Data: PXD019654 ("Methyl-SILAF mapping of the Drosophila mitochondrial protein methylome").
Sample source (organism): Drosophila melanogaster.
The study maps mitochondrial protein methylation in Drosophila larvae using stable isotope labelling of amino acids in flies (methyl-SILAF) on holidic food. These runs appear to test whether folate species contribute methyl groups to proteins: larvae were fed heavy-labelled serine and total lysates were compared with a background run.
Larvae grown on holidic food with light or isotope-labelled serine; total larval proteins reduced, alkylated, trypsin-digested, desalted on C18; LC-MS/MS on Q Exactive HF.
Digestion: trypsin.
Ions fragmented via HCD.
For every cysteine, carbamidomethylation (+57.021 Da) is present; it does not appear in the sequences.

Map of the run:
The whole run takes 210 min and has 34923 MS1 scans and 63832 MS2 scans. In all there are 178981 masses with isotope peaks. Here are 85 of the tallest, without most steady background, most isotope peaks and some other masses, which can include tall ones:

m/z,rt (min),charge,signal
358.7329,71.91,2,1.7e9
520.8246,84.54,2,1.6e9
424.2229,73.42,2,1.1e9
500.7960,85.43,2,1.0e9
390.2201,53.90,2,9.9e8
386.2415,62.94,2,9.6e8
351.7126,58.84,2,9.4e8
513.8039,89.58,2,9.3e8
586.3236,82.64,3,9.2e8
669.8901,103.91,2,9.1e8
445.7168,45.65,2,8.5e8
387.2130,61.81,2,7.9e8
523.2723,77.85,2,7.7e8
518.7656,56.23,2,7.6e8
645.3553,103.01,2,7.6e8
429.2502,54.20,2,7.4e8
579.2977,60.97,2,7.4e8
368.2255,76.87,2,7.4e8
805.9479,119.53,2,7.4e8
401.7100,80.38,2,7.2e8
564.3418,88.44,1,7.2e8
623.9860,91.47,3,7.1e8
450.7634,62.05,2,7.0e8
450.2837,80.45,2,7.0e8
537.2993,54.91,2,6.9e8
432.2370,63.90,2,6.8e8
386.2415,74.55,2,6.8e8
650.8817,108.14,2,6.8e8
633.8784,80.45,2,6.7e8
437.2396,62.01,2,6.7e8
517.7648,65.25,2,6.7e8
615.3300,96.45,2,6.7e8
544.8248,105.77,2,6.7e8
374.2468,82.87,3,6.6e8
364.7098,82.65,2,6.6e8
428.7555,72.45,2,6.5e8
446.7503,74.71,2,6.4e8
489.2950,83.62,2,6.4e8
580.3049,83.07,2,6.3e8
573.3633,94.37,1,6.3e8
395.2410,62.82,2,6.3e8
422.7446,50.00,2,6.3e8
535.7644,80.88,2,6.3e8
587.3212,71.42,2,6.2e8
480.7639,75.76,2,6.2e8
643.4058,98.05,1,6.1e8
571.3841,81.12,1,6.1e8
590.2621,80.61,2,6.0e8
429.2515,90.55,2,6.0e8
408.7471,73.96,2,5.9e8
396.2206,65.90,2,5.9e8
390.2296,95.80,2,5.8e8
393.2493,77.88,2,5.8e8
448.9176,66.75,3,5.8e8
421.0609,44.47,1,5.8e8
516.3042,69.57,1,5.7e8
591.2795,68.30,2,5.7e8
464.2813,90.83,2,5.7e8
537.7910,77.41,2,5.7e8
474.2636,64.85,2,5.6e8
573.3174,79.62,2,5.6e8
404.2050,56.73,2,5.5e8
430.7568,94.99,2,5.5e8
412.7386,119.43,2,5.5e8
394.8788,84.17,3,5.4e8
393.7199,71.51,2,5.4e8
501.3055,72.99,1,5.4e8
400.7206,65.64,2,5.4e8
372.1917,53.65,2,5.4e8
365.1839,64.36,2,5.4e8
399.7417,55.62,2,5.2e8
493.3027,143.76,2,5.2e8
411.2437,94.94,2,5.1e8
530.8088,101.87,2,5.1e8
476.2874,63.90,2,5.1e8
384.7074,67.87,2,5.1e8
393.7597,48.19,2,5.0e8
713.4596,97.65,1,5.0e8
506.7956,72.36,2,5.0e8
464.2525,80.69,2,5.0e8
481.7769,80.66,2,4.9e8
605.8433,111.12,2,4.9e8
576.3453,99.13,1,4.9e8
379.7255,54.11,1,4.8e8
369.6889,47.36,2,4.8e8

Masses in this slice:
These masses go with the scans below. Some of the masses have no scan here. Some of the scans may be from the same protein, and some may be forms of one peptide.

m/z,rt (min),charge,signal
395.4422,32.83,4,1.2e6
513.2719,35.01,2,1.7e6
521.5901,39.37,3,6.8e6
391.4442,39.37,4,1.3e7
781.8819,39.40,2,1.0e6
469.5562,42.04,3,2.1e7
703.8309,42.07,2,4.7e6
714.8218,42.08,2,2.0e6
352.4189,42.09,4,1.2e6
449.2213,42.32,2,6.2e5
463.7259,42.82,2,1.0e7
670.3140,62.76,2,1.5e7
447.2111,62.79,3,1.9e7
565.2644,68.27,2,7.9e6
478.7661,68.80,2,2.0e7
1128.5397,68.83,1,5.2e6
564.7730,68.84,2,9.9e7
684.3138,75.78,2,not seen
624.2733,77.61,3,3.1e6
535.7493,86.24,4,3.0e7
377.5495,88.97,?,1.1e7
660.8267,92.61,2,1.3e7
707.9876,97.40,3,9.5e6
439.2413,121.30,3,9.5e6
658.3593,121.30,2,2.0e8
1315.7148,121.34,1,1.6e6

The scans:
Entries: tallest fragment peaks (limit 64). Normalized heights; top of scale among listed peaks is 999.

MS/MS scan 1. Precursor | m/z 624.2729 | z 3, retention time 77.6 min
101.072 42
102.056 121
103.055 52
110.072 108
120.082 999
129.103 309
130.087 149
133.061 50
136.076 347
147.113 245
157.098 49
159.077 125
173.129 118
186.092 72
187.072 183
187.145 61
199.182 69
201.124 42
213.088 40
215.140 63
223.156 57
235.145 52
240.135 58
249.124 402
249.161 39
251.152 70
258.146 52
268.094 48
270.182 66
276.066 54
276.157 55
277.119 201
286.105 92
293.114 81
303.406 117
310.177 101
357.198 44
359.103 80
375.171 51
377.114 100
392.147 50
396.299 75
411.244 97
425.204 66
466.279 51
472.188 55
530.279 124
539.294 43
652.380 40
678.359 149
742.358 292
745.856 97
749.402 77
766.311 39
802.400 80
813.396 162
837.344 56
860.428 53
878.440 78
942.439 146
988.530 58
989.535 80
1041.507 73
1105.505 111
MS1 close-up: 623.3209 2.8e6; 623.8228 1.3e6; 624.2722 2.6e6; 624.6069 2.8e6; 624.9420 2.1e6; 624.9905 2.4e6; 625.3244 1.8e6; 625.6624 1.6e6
Best candidate: FEDCTLYEAPDHM(+15.99)VK
Confidence: high, 99%
Source protein: NADH dehydrogenase [ubiquinone] 1 beta subcomplex subunit 10 (ND-PDSW, Q9VQR2)
Fragment ions:
y1 147.113
y4 530.279
y6 742.358
y7 813.396
y8 942.439
y9 1105.505
b2 277.119
b3 392.147
b6 766.311
y1-H2O 129.103
y1-NH3 130.087
y4-CH4SO 466.279
y6-CH4SO 678.359
y7-CH4SO 749.402
y8-CH4SO 878.440
y9-CH4SO 1041.507
a2 249.124
TL-CO internal 187.145
PD internal 213.088
TL internal 215.140
DC internal 276.066
YE internal 293.114
DCT-H2O internal 359.103
CTL internal 375.171
DCT internal 377.114
imm E 102.056
imm H 110.072
imm F 120.082
imm Y 136.076

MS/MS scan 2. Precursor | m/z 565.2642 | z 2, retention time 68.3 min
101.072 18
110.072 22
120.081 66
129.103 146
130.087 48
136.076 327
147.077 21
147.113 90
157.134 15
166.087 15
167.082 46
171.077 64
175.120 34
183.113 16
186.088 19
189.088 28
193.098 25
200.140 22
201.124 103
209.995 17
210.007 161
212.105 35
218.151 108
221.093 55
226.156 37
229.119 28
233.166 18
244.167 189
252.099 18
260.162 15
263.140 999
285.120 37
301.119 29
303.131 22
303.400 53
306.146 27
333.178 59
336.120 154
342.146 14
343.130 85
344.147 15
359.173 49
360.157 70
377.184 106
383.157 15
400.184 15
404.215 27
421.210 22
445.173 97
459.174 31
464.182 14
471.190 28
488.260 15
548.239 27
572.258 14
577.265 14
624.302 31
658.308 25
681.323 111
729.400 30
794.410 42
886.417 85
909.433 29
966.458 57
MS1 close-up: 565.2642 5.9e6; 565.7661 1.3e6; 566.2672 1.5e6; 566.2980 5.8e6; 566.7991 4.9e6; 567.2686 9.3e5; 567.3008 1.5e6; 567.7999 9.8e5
Best candidate: YGDLGGYAN(+0.98)AK
Confidence: high, 99%
Source protein: NADH dehydrogenase [ubiquinone] 1 beta subcomplex subunit 10 (ND-PDSW, Q9VQR2)
Fragment ions:
y1 147.113
y2 218.151
y3 333.178
y4 404.215
y6 624.302
y7 681.323
y8 794.410
y9 909.433
y10 966.458
b2 221.093
b3 336.120
y1-H2O 129.103
y1-NH3 130.087
y2-H2O 200.140
y2-NH3 201.124
a2 193.098
imm Y 136.076

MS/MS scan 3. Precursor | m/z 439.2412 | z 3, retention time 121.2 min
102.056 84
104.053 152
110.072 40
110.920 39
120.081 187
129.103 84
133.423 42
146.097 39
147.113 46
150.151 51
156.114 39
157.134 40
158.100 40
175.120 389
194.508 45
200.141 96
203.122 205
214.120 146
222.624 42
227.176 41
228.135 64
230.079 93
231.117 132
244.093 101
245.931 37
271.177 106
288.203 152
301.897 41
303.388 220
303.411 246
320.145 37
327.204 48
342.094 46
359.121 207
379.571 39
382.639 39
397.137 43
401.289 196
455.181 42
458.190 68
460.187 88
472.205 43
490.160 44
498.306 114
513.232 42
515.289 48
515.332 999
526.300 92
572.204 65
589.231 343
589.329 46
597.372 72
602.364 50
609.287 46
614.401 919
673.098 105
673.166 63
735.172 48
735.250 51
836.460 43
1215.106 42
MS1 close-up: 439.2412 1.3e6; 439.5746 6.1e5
Best candidate: MVDNEIVNILR
Confidence: high, 99%
Source protein: NADH dehydrogenase [ubiquinone] 1 beta subcomplex subunit 10 (ND-PDSW, Q9VQR2)
Fragment ions:
y1 175.120
y2 288.203
y3 401.289
y4 515.332
y5 614.401
b2 231.117
b4 460.187
b5 589.231
y2-NH3 271.177
y4-NH3 498.306
y5-NH3 597.372
b5-NH3 572.204
a2 203.122
NI-CO internal 200.141
VN internal 214.120
IL internal 227.176
NI internal 228.135
DN internal 230.079
NE internal 244.093
IVN internal 327.204
DNE internal 359.121
VDNE internal 458.190
DNEI internal 472.205
imm E 102.056
imm M 104.053

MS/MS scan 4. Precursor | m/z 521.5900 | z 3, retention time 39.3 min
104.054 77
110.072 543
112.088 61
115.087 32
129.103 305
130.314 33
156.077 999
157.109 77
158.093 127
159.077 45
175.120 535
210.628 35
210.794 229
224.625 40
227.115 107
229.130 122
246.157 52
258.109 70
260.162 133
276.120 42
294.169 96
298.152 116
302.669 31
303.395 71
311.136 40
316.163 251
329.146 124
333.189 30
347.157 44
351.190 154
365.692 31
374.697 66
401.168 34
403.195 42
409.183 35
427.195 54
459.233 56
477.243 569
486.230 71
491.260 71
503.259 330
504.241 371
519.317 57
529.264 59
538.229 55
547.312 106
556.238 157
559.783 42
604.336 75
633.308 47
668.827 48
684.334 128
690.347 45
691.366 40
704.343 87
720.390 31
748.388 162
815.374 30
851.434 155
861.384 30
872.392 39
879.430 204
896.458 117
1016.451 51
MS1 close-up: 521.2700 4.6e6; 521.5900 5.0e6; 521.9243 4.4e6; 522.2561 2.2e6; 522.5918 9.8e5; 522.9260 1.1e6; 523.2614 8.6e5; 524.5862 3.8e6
Best candidate: RHGPVGSGMKEEAAH
Confidence: high, 99%
Source protein: NADH dehydrogenase [ubiquinone] 1 beta subcomplex subunit 10 (ND-PDSW, Q9VQR2)
Fragment ions:
y1 156.077
y2 227.115
y3 298.152
y4 427.195
y5 556.238
y6 684.334
y7 815.374
y8 872.392
y10 1016.451
b2 294.169
b3 351.190
b4^2+ 224.625
b5 547.312
b6 604.336
b6^2+ 302.669
b7 691.366
b8 748.388
b8^2+ 374.697
b9 879.430
b12^2+ 633.308
b13^2+ 668.827
b14^2+ 704.343
y4-H2O 409.183
y5-H2O 538.229
b8-H2O^2+ 365.692
b11-H2O^2+ 559.783
a5 519.317
a8 720.390
a9 851.434
EEAA internal 401.168
imm M 104.054
imm H 110.072
imm R-NH3 112.088

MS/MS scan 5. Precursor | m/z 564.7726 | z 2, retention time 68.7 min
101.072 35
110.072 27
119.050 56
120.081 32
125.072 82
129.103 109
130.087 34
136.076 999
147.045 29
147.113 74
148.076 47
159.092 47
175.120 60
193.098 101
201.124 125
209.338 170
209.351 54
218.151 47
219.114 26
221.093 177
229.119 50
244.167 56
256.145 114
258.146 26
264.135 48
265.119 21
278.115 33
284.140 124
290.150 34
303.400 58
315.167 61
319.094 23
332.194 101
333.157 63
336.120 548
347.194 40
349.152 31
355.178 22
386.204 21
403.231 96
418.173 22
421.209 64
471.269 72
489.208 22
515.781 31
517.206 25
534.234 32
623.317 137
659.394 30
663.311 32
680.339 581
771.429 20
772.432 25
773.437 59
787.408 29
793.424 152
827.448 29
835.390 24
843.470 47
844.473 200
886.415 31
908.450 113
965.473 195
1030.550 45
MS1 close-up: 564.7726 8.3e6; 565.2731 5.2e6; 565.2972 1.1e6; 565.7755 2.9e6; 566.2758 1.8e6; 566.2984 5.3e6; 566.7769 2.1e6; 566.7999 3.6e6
Compared with scan 2, this peptide measures about 0.98 Da lighter. Shared peaks include scan 2's b2, b3, y1 and y2. Shifted by that mass: scan 2's y3 to 332.194, y4 to 403.231, y6 to 623.317, y7 to 680.339, y8 to 793.424.
Best candidate: YGDLGGYANAK
Confidence: high, 99%
Source protein: NADH dehydrogenase [ubiquinone] 1 beta subcomplex subunit 10 (ND-PDSW, Q9VQR2)
Fragment ions:
y1 147.113
y2 218.151
y3 332.194
y4 403.231
y6 623.317
y7 680.339
y8 793.424
y9 908.450
y10 965.473
b2 221.093
b3 336.120
y1-H2O 129.103
y1-NH3 130.087
y2-NH3 201.124
y3-NH3 315.167
y4-NH3 386.204
y7-NH3 663.311
a2 193.098
DL internal 229.119
GGY internal 278.115
YAN internal 349.152
imm Y 136.076

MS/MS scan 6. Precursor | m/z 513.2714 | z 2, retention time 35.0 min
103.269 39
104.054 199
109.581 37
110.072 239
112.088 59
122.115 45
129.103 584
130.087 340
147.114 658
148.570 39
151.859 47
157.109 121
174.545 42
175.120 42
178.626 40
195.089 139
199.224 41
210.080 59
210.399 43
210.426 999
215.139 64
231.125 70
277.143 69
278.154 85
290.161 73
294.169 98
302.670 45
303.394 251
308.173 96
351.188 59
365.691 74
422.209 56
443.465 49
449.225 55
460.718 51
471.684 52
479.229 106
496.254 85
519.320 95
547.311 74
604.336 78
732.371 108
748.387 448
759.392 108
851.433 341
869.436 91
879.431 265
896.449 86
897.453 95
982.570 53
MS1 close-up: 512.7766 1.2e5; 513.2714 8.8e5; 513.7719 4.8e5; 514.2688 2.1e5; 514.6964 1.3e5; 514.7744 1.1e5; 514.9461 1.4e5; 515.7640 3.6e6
Relative to scan 4, this peptide measures about 537.22 Da lighter. The peaks in common include scan 4's b2, b3, b5, b6, b6^2+, b8 and b9. Moved by the same mass: that scan's y6 to 147.114 (y1 here), y7 to 278.154 (y2 here), y10 to 479.229 (y5 here).
Best candidate: RHGPVGSGMK
Confidence: high, 99%
Source protein: NADH dehydrogenase [ubiquinone] 1 beta subcomplex subunit 10 (ND-PDSW, Q9VQR2)
Fragment ions:
y1 147.114
y2 278.154
y4 422.209
y5 479.229
y8 732.371
y9 869.436
b2 294.169
b3 351.188
b5 547.311
b6 604.336
b6^2+ 302.670
b8 748.387
b9 879.431
y1-H2O 129.103
y1-NH3 130.087
y9-H2O 851.433
b2-NH3 277.143
b8-H2O^2+ 365.691
a5 519.320
HG internal 195.089
imm M 104.054
imm H 110.072
imm R-NH3 112.088

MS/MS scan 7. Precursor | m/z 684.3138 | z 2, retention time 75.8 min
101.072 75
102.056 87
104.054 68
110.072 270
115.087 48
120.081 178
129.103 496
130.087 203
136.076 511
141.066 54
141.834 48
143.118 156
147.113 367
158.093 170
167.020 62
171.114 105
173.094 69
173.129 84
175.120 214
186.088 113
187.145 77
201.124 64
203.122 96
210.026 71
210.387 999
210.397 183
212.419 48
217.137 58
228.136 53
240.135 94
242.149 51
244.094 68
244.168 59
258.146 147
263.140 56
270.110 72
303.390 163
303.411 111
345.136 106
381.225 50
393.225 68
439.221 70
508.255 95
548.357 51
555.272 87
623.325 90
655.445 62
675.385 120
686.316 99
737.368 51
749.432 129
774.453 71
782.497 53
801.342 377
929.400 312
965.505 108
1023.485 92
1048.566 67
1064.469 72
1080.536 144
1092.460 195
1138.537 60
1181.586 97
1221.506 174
Best candidate: (+27.99)-CRPLMDQYEK
Confidence: medium, 80%
Source protein: NADH dehydrogenase [ubiquinone] 1 beta subcomplex subunit 10 (ND-PDSW, Q9VQR2), if the peptide is right
Fragment ions:
y1 147.113
y3 439.221
y8 1023.485
b2 345.136
b4 555.272
b5 686.316
b6 801.342
b7 929.400
b8 1092.460
b9 1221.506
y1-H2O 129.103
y1-NH3 130.087
y2-H2O 258.146
a8 1064.469
imm Q 101.072
imm E 102.056
imm M 104.054
imm Y 136.076

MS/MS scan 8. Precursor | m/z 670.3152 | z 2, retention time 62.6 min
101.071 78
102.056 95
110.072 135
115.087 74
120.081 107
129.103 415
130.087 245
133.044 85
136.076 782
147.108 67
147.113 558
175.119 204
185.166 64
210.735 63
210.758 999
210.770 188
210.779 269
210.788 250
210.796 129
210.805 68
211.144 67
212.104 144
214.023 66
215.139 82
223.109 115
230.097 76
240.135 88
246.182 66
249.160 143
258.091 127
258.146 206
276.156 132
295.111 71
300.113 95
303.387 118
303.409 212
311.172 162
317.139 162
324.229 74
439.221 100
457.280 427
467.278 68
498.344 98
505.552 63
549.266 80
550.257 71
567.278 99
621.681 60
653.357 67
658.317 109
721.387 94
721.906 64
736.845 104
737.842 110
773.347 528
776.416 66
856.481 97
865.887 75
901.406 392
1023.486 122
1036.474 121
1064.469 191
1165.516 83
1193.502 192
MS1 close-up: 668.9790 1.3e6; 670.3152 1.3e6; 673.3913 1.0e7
Best candidate: CRPLMDQYEK
Confidence: high, 99%
Source protein: NADH dehydrogenase [ubiquinone] 1 beta subcomplex subunit 10 (ND-PDSW, Q9VQR2)
Fragment ions:
y1 147.113
y2 276.156
y3 439.221
y4 567.278
y8 1023.486
b2 317.139
b5 658.317
b6 773.347
b7 901.406
b8 1064.469
b9 1193.502
y1-H2O 129.103
y1-NH3 130.087
y2-H2O 258.146
y4-H2O 549.266
y4-NH3 550.257
b2-NH3 300.113
a1 133.044
a8 1036.474
a9 1165.516
imm Q 101.071
imm E 102.056
imm Y 136.076

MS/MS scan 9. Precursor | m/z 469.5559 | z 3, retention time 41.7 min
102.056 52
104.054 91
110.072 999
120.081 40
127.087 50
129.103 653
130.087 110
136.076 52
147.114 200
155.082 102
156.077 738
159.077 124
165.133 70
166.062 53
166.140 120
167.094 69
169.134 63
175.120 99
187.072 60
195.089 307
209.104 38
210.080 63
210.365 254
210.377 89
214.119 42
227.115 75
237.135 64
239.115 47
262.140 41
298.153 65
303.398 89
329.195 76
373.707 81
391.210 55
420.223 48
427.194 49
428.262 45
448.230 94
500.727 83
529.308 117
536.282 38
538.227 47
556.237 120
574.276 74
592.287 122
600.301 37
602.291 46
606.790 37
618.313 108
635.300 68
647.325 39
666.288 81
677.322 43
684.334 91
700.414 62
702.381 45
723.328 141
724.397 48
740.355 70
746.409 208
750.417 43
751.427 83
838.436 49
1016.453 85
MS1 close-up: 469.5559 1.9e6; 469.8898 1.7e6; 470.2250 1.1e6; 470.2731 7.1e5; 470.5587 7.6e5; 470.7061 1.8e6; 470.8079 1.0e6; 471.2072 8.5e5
Relative to scan 4, this peptide measures about 156.10 Da lighter. Recurring here: scan 4's y1, y2, y3, y4, y5, y6 and y10. Shifted by that mass: that scan's b3 to 195.089 (b2 here), b5 to 391.210 (b4 here), b6 to 448.230 (b5 here), b8 to 592.287 (b7 here), b9 to 723.328 (b8 here).
Best candidate: HGPVGSGMKEEAAH
Confidence: high, 99%
Source protein: NADH dehydrogenase [ubiquinone] 1 beta subcomplex subunit 10 (ND-PDSW, Q9VQR2)
Fragment ions:
y1 156.077
y2 227.115
y3 298.153
y4 427.194
y5 556.237
y6 684.334
y10 1016.453
y12^2+ 606.790
y13^2+ 635.300
b2 195.089
b4 391.210
b5 448.230
b7 592.287
b8 723.328
y2-H2O 209.104
y5-H2O 538.227
b7-H2O 574.276
a2 167.094
GP-CO internal 127.087
GP internal 155.082
imm E 102.056
imm M 104.054
imm H 110.072

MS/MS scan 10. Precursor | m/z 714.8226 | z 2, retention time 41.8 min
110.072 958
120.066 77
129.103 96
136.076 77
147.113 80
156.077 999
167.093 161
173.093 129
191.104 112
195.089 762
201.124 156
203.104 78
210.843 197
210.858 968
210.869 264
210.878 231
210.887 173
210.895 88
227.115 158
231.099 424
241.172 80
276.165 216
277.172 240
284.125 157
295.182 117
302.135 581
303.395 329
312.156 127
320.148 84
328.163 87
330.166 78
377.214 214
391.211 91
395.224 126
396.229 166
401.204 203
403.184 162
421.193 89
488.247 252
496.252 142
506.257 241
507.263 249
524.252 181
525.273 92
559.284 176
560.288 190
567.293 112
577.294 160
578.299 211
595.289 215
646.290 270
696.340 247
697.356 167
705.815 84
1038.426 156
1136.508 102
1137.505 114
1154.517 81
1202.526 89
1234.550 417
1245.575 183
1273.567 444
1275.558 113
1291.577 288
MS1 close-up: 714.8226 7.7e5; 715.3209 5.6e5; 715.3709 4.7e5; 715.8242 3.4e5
Best candidate: HGPVGSGMKEEAAH, carrying a sodium ion in place of a proton (+21.982 Da) at an undetermined site
Confidence: low, 40%
Source protein: NADH dehydrogenase [ubiquinone] 1 beta subcomplex subunit 10 (ND-PDSW, Q9VQR2), if the peptide is right
Fragment ions:
y1 156.077
y2 227.115
y10 1038.426
y11 1137.505
y12 1234.550
y13 1291.577
y13^2+ 646.290
b2 195.089
b4 391.211
b12 1202.526
b13 1273.567
a2 167.093
a13 1245.575
precursor-H2O^2+ 705.815
imm H 110.072

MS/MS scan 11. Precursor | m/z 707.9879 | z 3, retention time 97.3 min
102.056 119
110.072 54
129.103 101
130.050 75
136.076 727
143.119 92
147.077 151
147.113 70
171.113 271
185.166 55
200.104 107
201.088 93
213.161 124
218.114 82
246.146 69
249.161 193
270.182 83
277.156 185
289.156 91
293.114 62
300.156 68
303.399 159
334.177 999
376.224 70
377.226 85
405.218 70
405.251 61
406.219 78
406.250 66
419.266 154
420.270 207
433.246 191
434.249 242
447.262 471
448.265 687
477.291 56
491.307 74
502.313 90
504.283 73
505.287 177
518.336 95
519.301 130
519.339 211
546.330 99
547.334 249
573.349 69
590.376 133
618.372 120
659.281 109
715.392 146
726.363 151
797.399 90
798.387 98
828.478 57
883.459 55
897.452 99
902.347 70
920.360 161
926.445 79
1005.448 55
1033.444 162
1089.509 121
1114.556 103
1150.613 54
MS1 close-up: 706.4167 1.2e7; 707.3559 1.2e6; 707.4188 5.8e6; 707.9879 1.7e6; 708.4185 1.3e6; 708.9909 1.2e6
Best candidate: (-17.03)-QRFEDCTLYEAPDHMVK
Confidence: high, 99%
Source protein: NADH dehydrogenase [ubiquinone] 1 beta subcomplex subunit 10 (ND-PDSW, Q9VQR2)
Fragment ions:
y1 147.113
y3 377.226
y6 726.363
y7 797.399
y8 926.445
y9 1089.509
b5 659.281
b7 920.360
b8 1033.444
y1-H2O 129.103
b7-H2O 902.347
a8 1005.448
imm E 102.056
imm H 110.072
imm Y 136.076

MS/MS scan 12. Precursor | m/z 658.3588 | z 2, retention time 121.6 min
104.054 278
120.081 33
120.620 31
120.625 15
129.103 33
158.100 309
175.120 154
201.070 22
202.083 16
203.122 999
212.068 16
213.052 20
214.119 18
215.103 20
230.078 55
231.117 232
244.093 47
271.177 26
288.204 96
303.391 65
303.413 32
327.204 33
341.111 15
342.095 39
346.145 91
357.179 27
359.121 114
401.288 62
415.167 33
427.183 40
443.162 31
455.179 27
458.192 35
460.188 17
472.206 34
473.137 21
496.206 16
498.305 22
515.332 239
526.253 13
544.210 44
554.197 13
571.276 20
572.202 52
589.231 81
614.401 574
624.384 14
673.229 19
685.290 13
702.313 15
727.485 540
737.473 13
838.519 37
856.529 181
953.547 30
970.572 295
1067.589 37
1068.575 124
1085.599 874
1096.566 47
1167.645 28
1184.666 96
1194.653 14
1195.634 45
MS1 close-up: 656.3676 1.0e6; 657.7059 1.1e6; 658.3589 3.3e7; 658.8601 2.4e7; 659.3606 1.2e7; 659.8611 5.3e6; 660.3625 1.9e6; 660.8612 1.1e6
Same neutral mass as scan 3, in a different charge state and at about the same time. Recurring here: scan 3's b2, b4, b5, y1, y2, y3, y4 and y5.
Best candidate: MVDNEIVNILR
Confidence: high, 99%
Source protein: NADH dehydrogenase [ubiquinone] 1 beta subcomplex subunit 10 (ND-PDSW, Q9VQR2)
Fragment ions:
y1 175.120
y2 288.204
y3 401.288
y4 515.332
y5 614.401
y6 727.485
y7 856.529
y8 970.572
y9 1085.599
y10 1184.666
b2 231.117
b3 346.145
b4 460.188
b5 589.231
b6 702.313
y2-NH3 271.177
y4-NH3 498.305
y7-H2O 838.519
y8-NH3 953.547
y9-H2O 1067.589
y9-NH3 1068.575
y10-NH3 1167.645
b4-NH3 443.162
b5-NH3 572.202
b6-NH3 685.290
a2 203.122
DN-CO internal 202.083
VN internal 214.119
VD internal 215.103
DN internal 230.078
NE internal 244.093
IVN internal 327.204
DNE-H2O internal 341.111
NEI internal 357.179
DNE internal 359.121
VDNE internal 458.192
DNEI internal 472.206
imm M 104.054

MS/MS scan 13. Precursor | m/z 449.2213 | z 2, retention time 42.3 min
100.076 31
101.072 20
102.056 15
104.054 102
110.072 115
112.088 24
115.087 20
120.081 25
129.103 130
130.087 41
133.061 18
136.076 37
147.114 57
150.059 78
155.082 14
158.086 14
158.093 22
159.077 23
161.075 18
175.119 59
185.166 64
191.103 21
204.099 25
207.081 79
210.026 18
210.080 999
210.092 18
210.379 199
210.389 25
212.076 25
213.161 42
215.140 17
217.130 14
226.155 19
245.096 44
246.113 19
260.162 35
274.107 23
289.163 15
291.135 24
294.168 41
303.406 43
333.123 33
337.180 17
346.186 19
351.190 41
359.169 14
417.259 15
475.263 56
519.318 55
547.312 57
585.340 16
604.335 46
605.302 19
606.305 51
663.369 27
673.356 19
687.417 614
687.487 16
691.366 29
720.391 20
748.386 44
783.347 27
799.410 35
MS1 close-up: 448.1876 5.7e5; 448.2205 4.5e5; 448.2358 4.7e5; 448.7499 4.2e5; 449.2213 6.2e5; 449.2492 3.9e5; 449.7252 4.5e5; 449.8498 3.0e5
Compared with scan 6, the neutral mass is about 128.10 Da lighter. The peaks in common include that scan's b2, b3, b5, b6 and b8. Moved by the same mass: scan 6's y2 to 150.059 (y1 here).
Best candidate: RHGPVGSGM
Confidence: high, 99%
Source protein: NADH dehydrogenase [ubiquinone] 1 beta subcomplex subunit 10 (ND-PDSW, Q9VQR2)
Fragment ions:
y1 150.059
y2 207.081
b2 294.168
b3 351.190
b5 547.312
b6 604.335
b7 691.366
b7^2+ 346.186
b8 748.386
y4-H2O 333.123
b7-H2O 673.356
b7-H2O^2+ 337.180
a5 519.318
a7 663.369
a8 720.391
imm M 104.054
imm H 110.072
imm R-NH3 112.088

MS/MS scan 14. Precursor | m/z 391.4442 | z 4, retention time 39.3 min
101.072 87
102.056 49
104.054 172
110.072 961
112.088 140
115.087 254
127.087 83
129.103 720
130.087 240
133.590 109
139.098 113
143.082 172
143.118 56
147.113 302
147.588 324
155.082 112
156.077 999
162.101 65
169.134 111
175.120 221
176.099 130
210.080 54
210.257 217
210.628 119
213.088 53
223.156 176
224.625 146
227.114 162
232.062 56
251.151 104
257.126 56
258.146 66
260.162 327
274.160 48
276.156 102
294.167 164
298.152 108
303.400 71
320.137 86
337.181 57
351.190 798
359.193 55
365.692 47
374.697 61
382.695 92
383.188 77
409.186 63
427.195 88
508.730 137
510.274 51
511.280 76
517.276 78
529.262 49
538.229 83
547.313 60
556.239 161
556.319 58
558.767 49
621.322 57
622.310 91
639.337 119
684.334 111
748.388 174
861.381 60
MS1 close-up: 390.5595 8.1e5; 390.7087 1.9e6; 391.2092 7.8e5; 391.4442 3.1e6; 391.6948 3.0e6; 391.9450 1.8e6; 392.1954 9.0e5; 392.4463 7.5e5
The same neutral mass as scan 4, at another charge and at about the same time. Recurring here: that scan's b8, b8^2+, y1, y2, y3, y4, y5 and y6.
Best candidate: RHGPVGSGMKEEAAH
Confidence: high, 99%
Source protein: NADH dehydrogenase [ubiquinone] 1 beta subcomplex subunit 10 (ND-PDSW, Q9VQR2)
Fragment ions:
y1 156.077
y2 227.114
y3 298.152
y4 427.195
y5 556.239
y6 684.334
y10^2+ 508.730
b2 294.167
b2^2+ 147.588
b3 351.190
b3^2+ 176.099
b4^2+ 224.625
b5 547.313
b5^2+ 274.160
b8 748.388
b8^2+ 374.697
y4-H2O 409.186
y5-H2O 538.229
b2-H2O 276.156
b7-H2O^2+ 337.181
b8-H2O^2+ 365.692
AA-CO internal 115.087
GP-CO internal 127.087
AA internal 143.082
GP internal 155.082
KE internal 258.146
imm E 102.056
imm M 104.054
imm H 110.072
imm R-NH3 112.088

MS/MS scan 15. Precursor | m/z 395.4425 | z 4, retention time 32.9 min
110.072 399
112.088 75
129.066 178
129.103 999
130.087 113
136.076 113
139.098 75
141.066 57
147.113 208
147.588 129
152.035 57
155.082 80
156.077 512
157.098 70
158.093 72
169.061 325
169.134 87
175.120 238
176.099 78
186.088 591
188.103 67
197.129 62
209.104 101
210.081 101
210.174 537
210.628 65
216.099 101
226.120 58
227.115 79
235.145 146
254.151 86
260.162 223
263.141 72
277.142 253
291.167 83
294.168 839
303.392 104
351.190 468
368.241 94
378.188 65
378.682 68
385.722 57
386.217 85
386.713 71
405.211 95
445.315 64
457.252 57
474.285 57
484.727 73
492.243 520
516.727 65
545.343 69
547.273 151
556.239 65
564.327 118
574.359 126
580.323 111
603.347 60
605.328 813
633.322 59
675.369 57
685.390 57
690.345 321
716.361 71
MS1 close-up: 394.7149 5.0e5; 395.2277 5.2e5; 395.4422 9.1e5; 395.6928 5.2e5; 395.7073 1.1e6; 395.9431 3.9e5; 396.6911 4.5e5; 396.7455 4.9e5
Relative to scan 4, the neutral mass is about 15.99 Da heavier. The peaks in common include that scan's b2, b3, y1, y2 and y5.
Best candidate: RHGPVGSGM(+15.99)KEEAAH
Confidence: fairly high, 90%
Source protein: NADH dehydrogenase [ubiquinone] 1 beta subcomplex subunit 10 (ND-PDSW, Q9VQR2)
Fragment ions:
y1 156.077
y2 227.115
y5 556.239
y10^2+ 516.727
b2 294.168
b2^2+ 147.588
b3 351.190
b3^2+ 176.099
y2-H2O 209.104
y10-CH4SO^2+ 484.727
b2-NH3 277.142
GPV internal 254.151
imm H 110.072
imm R-NH3 112.088

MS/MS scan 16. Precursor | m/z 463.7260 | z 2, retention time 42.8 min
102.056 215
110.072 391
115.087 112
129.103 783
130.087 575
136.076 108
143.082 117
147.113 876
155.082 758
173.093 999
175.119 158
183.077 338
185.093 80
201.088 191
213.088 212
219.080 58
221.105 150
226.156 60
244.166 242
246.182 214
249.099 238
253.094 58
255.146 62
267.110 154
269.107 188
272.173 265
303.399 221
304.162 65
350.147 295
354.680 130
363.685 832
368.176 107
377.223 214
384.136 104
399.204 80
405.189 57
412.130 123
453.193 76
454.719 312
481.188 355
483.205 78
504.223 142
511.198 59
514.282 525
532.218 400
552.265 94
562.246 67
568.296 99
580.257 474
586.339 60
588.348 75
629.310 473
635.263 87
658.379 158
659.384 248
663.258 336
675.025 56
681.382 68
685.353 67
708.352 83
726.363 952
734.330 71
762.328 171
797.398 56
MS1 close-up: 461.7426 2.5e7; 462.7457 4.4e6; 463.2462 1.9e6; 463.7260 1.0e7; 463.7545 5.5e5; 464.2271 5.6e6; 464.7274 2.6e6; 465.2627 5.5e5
Compared with scan 11, the neutral mass is about 1195.50 Da lighter. The peaks in common include that scan's y1, y3, y6 and y7.
Best candidate: EAPDHMVK
Confidence: high, 99%
Source protein: NADH dehydrogenase [ubiquinone] 1 beta subcomplex subunit 10 (ND-PDSW, Q9VQR2)
Fragment ions:
y1 147.113
y2 246.182
y3 377.223
y4 514.282
y5 629.310
y6 726.363
y6^2+ 363.685
y7 797.398
y7^2+ 399.204
b2 201.088
y1-H2O 129.103
y1-NH3 130.087
y6-H2O 708.352
y6-H2O^2+ 354.680
b2-H2O 183.077
b5-H2O 532.218
b6-H2O 663.258
b7-H2O 762.328
a1 102.056
a2 173.093
precursor-H2O^2+ 454.719
PD-CO internal 185.093
PD internal 213.088
DH internal 253.094
HM internal 269.107
PDH internal 350.147
HMV internal 368.176
DHM internal 384.136
PDHM internal 481.188
DHMV internal 483.205
PDHMV internal 580.257
imm H 110.072

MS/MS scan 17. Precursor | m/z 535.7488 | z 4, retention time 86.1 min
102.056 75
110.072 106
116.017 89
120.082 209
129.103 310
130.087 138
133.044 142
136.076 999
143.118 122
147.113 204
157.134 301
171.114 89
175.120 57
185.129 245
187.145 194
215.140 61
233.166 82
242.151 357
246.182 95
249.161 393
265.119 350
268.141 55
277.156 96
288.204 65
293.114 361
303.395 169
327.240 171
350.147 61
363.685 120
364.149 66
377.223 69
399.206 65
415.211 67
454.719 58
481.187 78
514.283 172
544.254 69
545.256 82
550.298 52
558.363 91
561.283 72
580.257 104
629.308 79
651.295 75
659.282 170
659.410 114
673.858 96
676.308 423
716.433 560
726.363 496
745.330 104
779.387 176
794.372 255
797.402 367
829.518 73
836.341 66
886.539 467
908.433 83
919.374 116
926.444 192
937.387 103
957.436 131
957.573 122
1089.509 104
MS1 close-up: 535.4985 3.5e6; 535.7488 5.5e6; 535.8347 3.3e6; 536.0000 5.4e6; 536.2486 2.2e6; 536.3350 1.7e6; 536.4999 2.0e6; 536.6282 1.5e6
Best candidate: QRFEDCTLYEAPDHMVK at M+1
Confidence: high, 99%
Source protein: NADH dehydrogenase [ubiquinone] 1 beta subcomplex subunit 10 (ND-PDSW, Q9VQR2)
Fragment ions:
y1 147.113
y2 246.182
y3 377.223
y4 514.283
y5 629.308
y6 726.363
y6^2+ 363.685
y7 797.402
y7^2+ 399.206
y8 926.444
y9 1089.509
y9^2+ 545.256
b4 561.283
b5 676.308
b6 836.341
b7 937.387
y1-H2O 129.103
y1-NH3 130.087
y7-H2O 779.387
y8-H2O 908.433
y8-H2O^2+ 454.719
b2-NH3 268.141
b3-NH3 415.211
b4-NH3 544.254
b5-NH3 659.282
b7-H2O 919.374
TL-CO internal 187.145
TL internal 215.140
LY-CO internal 249.161
YE-CO internal 265.119
LY internal 277.156
YE internal 293.114
PDH internal 350.147
YEA internal 364.149
PDHM internal 481.187
PDHMV internal 580.257
imm E 102.056
imm H 110.072
imm F 120.082
imm C(cam) 133.044
imm Y 136.076

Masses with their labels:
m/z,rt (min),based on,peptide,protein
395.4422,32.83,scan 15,RHGPVGSGM(+15.99)KEEAAH,ND-PDSW
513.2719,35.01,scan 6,RHGPVGSGMK,ND-PDSW
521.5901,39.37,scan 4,RHGPVGSGMKEEAAH,ND-PDSW
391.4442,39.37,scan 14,RHGPVGSGMKEEAAH,ND-PDSW
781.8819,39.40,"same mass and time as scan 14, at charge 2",RHGPVGSGMKEEAAH,ND-PDSW
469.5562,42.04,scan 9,HGPVGSGMKEEAAH,ND-PDSW
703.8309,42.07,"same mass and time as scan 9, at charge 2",HGPVGSGMKEEAAH,ND-PDSW
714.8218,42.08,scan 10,"HGPVGSGMKEEAAH, carrying a sodium ion in place of a proton (+21.982 Da) at an undetermined site (only a guess)","ND-PDSW, if the peptide is right"
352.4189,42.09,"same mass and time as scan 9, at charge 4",HGPVGSGMKEEAAH,ND-PDSW
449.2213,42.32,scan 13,RHGPVGSGM,ND-PDSW
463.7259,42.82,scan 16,EAPDHMVK,ND-PDSW
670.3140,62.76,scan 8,CRPLMDQYEK,ND-PDSW
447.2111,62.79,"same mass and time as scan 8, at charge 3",CRPLMDQYEK,ND-PDSW
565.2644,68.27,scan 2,YGDLGGYAN(+0.98)AK,ND-PDSW
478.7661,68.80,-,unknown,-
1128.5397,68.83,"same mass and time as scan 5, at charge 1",YGDLGGYANAK,ND-PDSW
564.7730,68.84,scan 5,YGDLGGYANAK,ND-PDSW
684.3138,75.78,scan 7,(+27.99)-CRPLMDQYEK (uncertain),"ND-PDSW, if the peptide is right"
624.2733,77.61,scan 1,FEDCTLYEAPDHM(+15.99)VK,ND-PDSW
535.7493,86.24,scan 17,QRFEDCTLYEAPDHMVK at M+1,ND-PDSW
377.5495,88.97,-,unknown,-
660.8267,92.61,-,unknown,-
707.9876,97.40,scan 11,(-17.03)-QRFEDCTLYEAPDHMVK,ND-PDSW
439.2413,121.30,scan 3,MVDNEIVNILR,ND-PDSW
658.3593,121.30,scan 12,MVDNEIVNILR,ND-PDSW
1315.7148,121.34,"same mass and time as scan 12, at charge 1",MVDNEIVNILR,ND-PDSW

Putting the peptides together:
- Scans 1, 2, 3, 4, 5, 6, 8, 9, 11, 12, 13, 14, 15, 16 and 17: 10 peptides of NADH dehydrogenase [ubiquinone] 1 beta subcomplex subunit 10 (ND-PDSW, Q9VQR2). These scans cover residues 74-111, 120-130 and 145-159 of its 159 residues. Scans 7 and 10 may belong here too.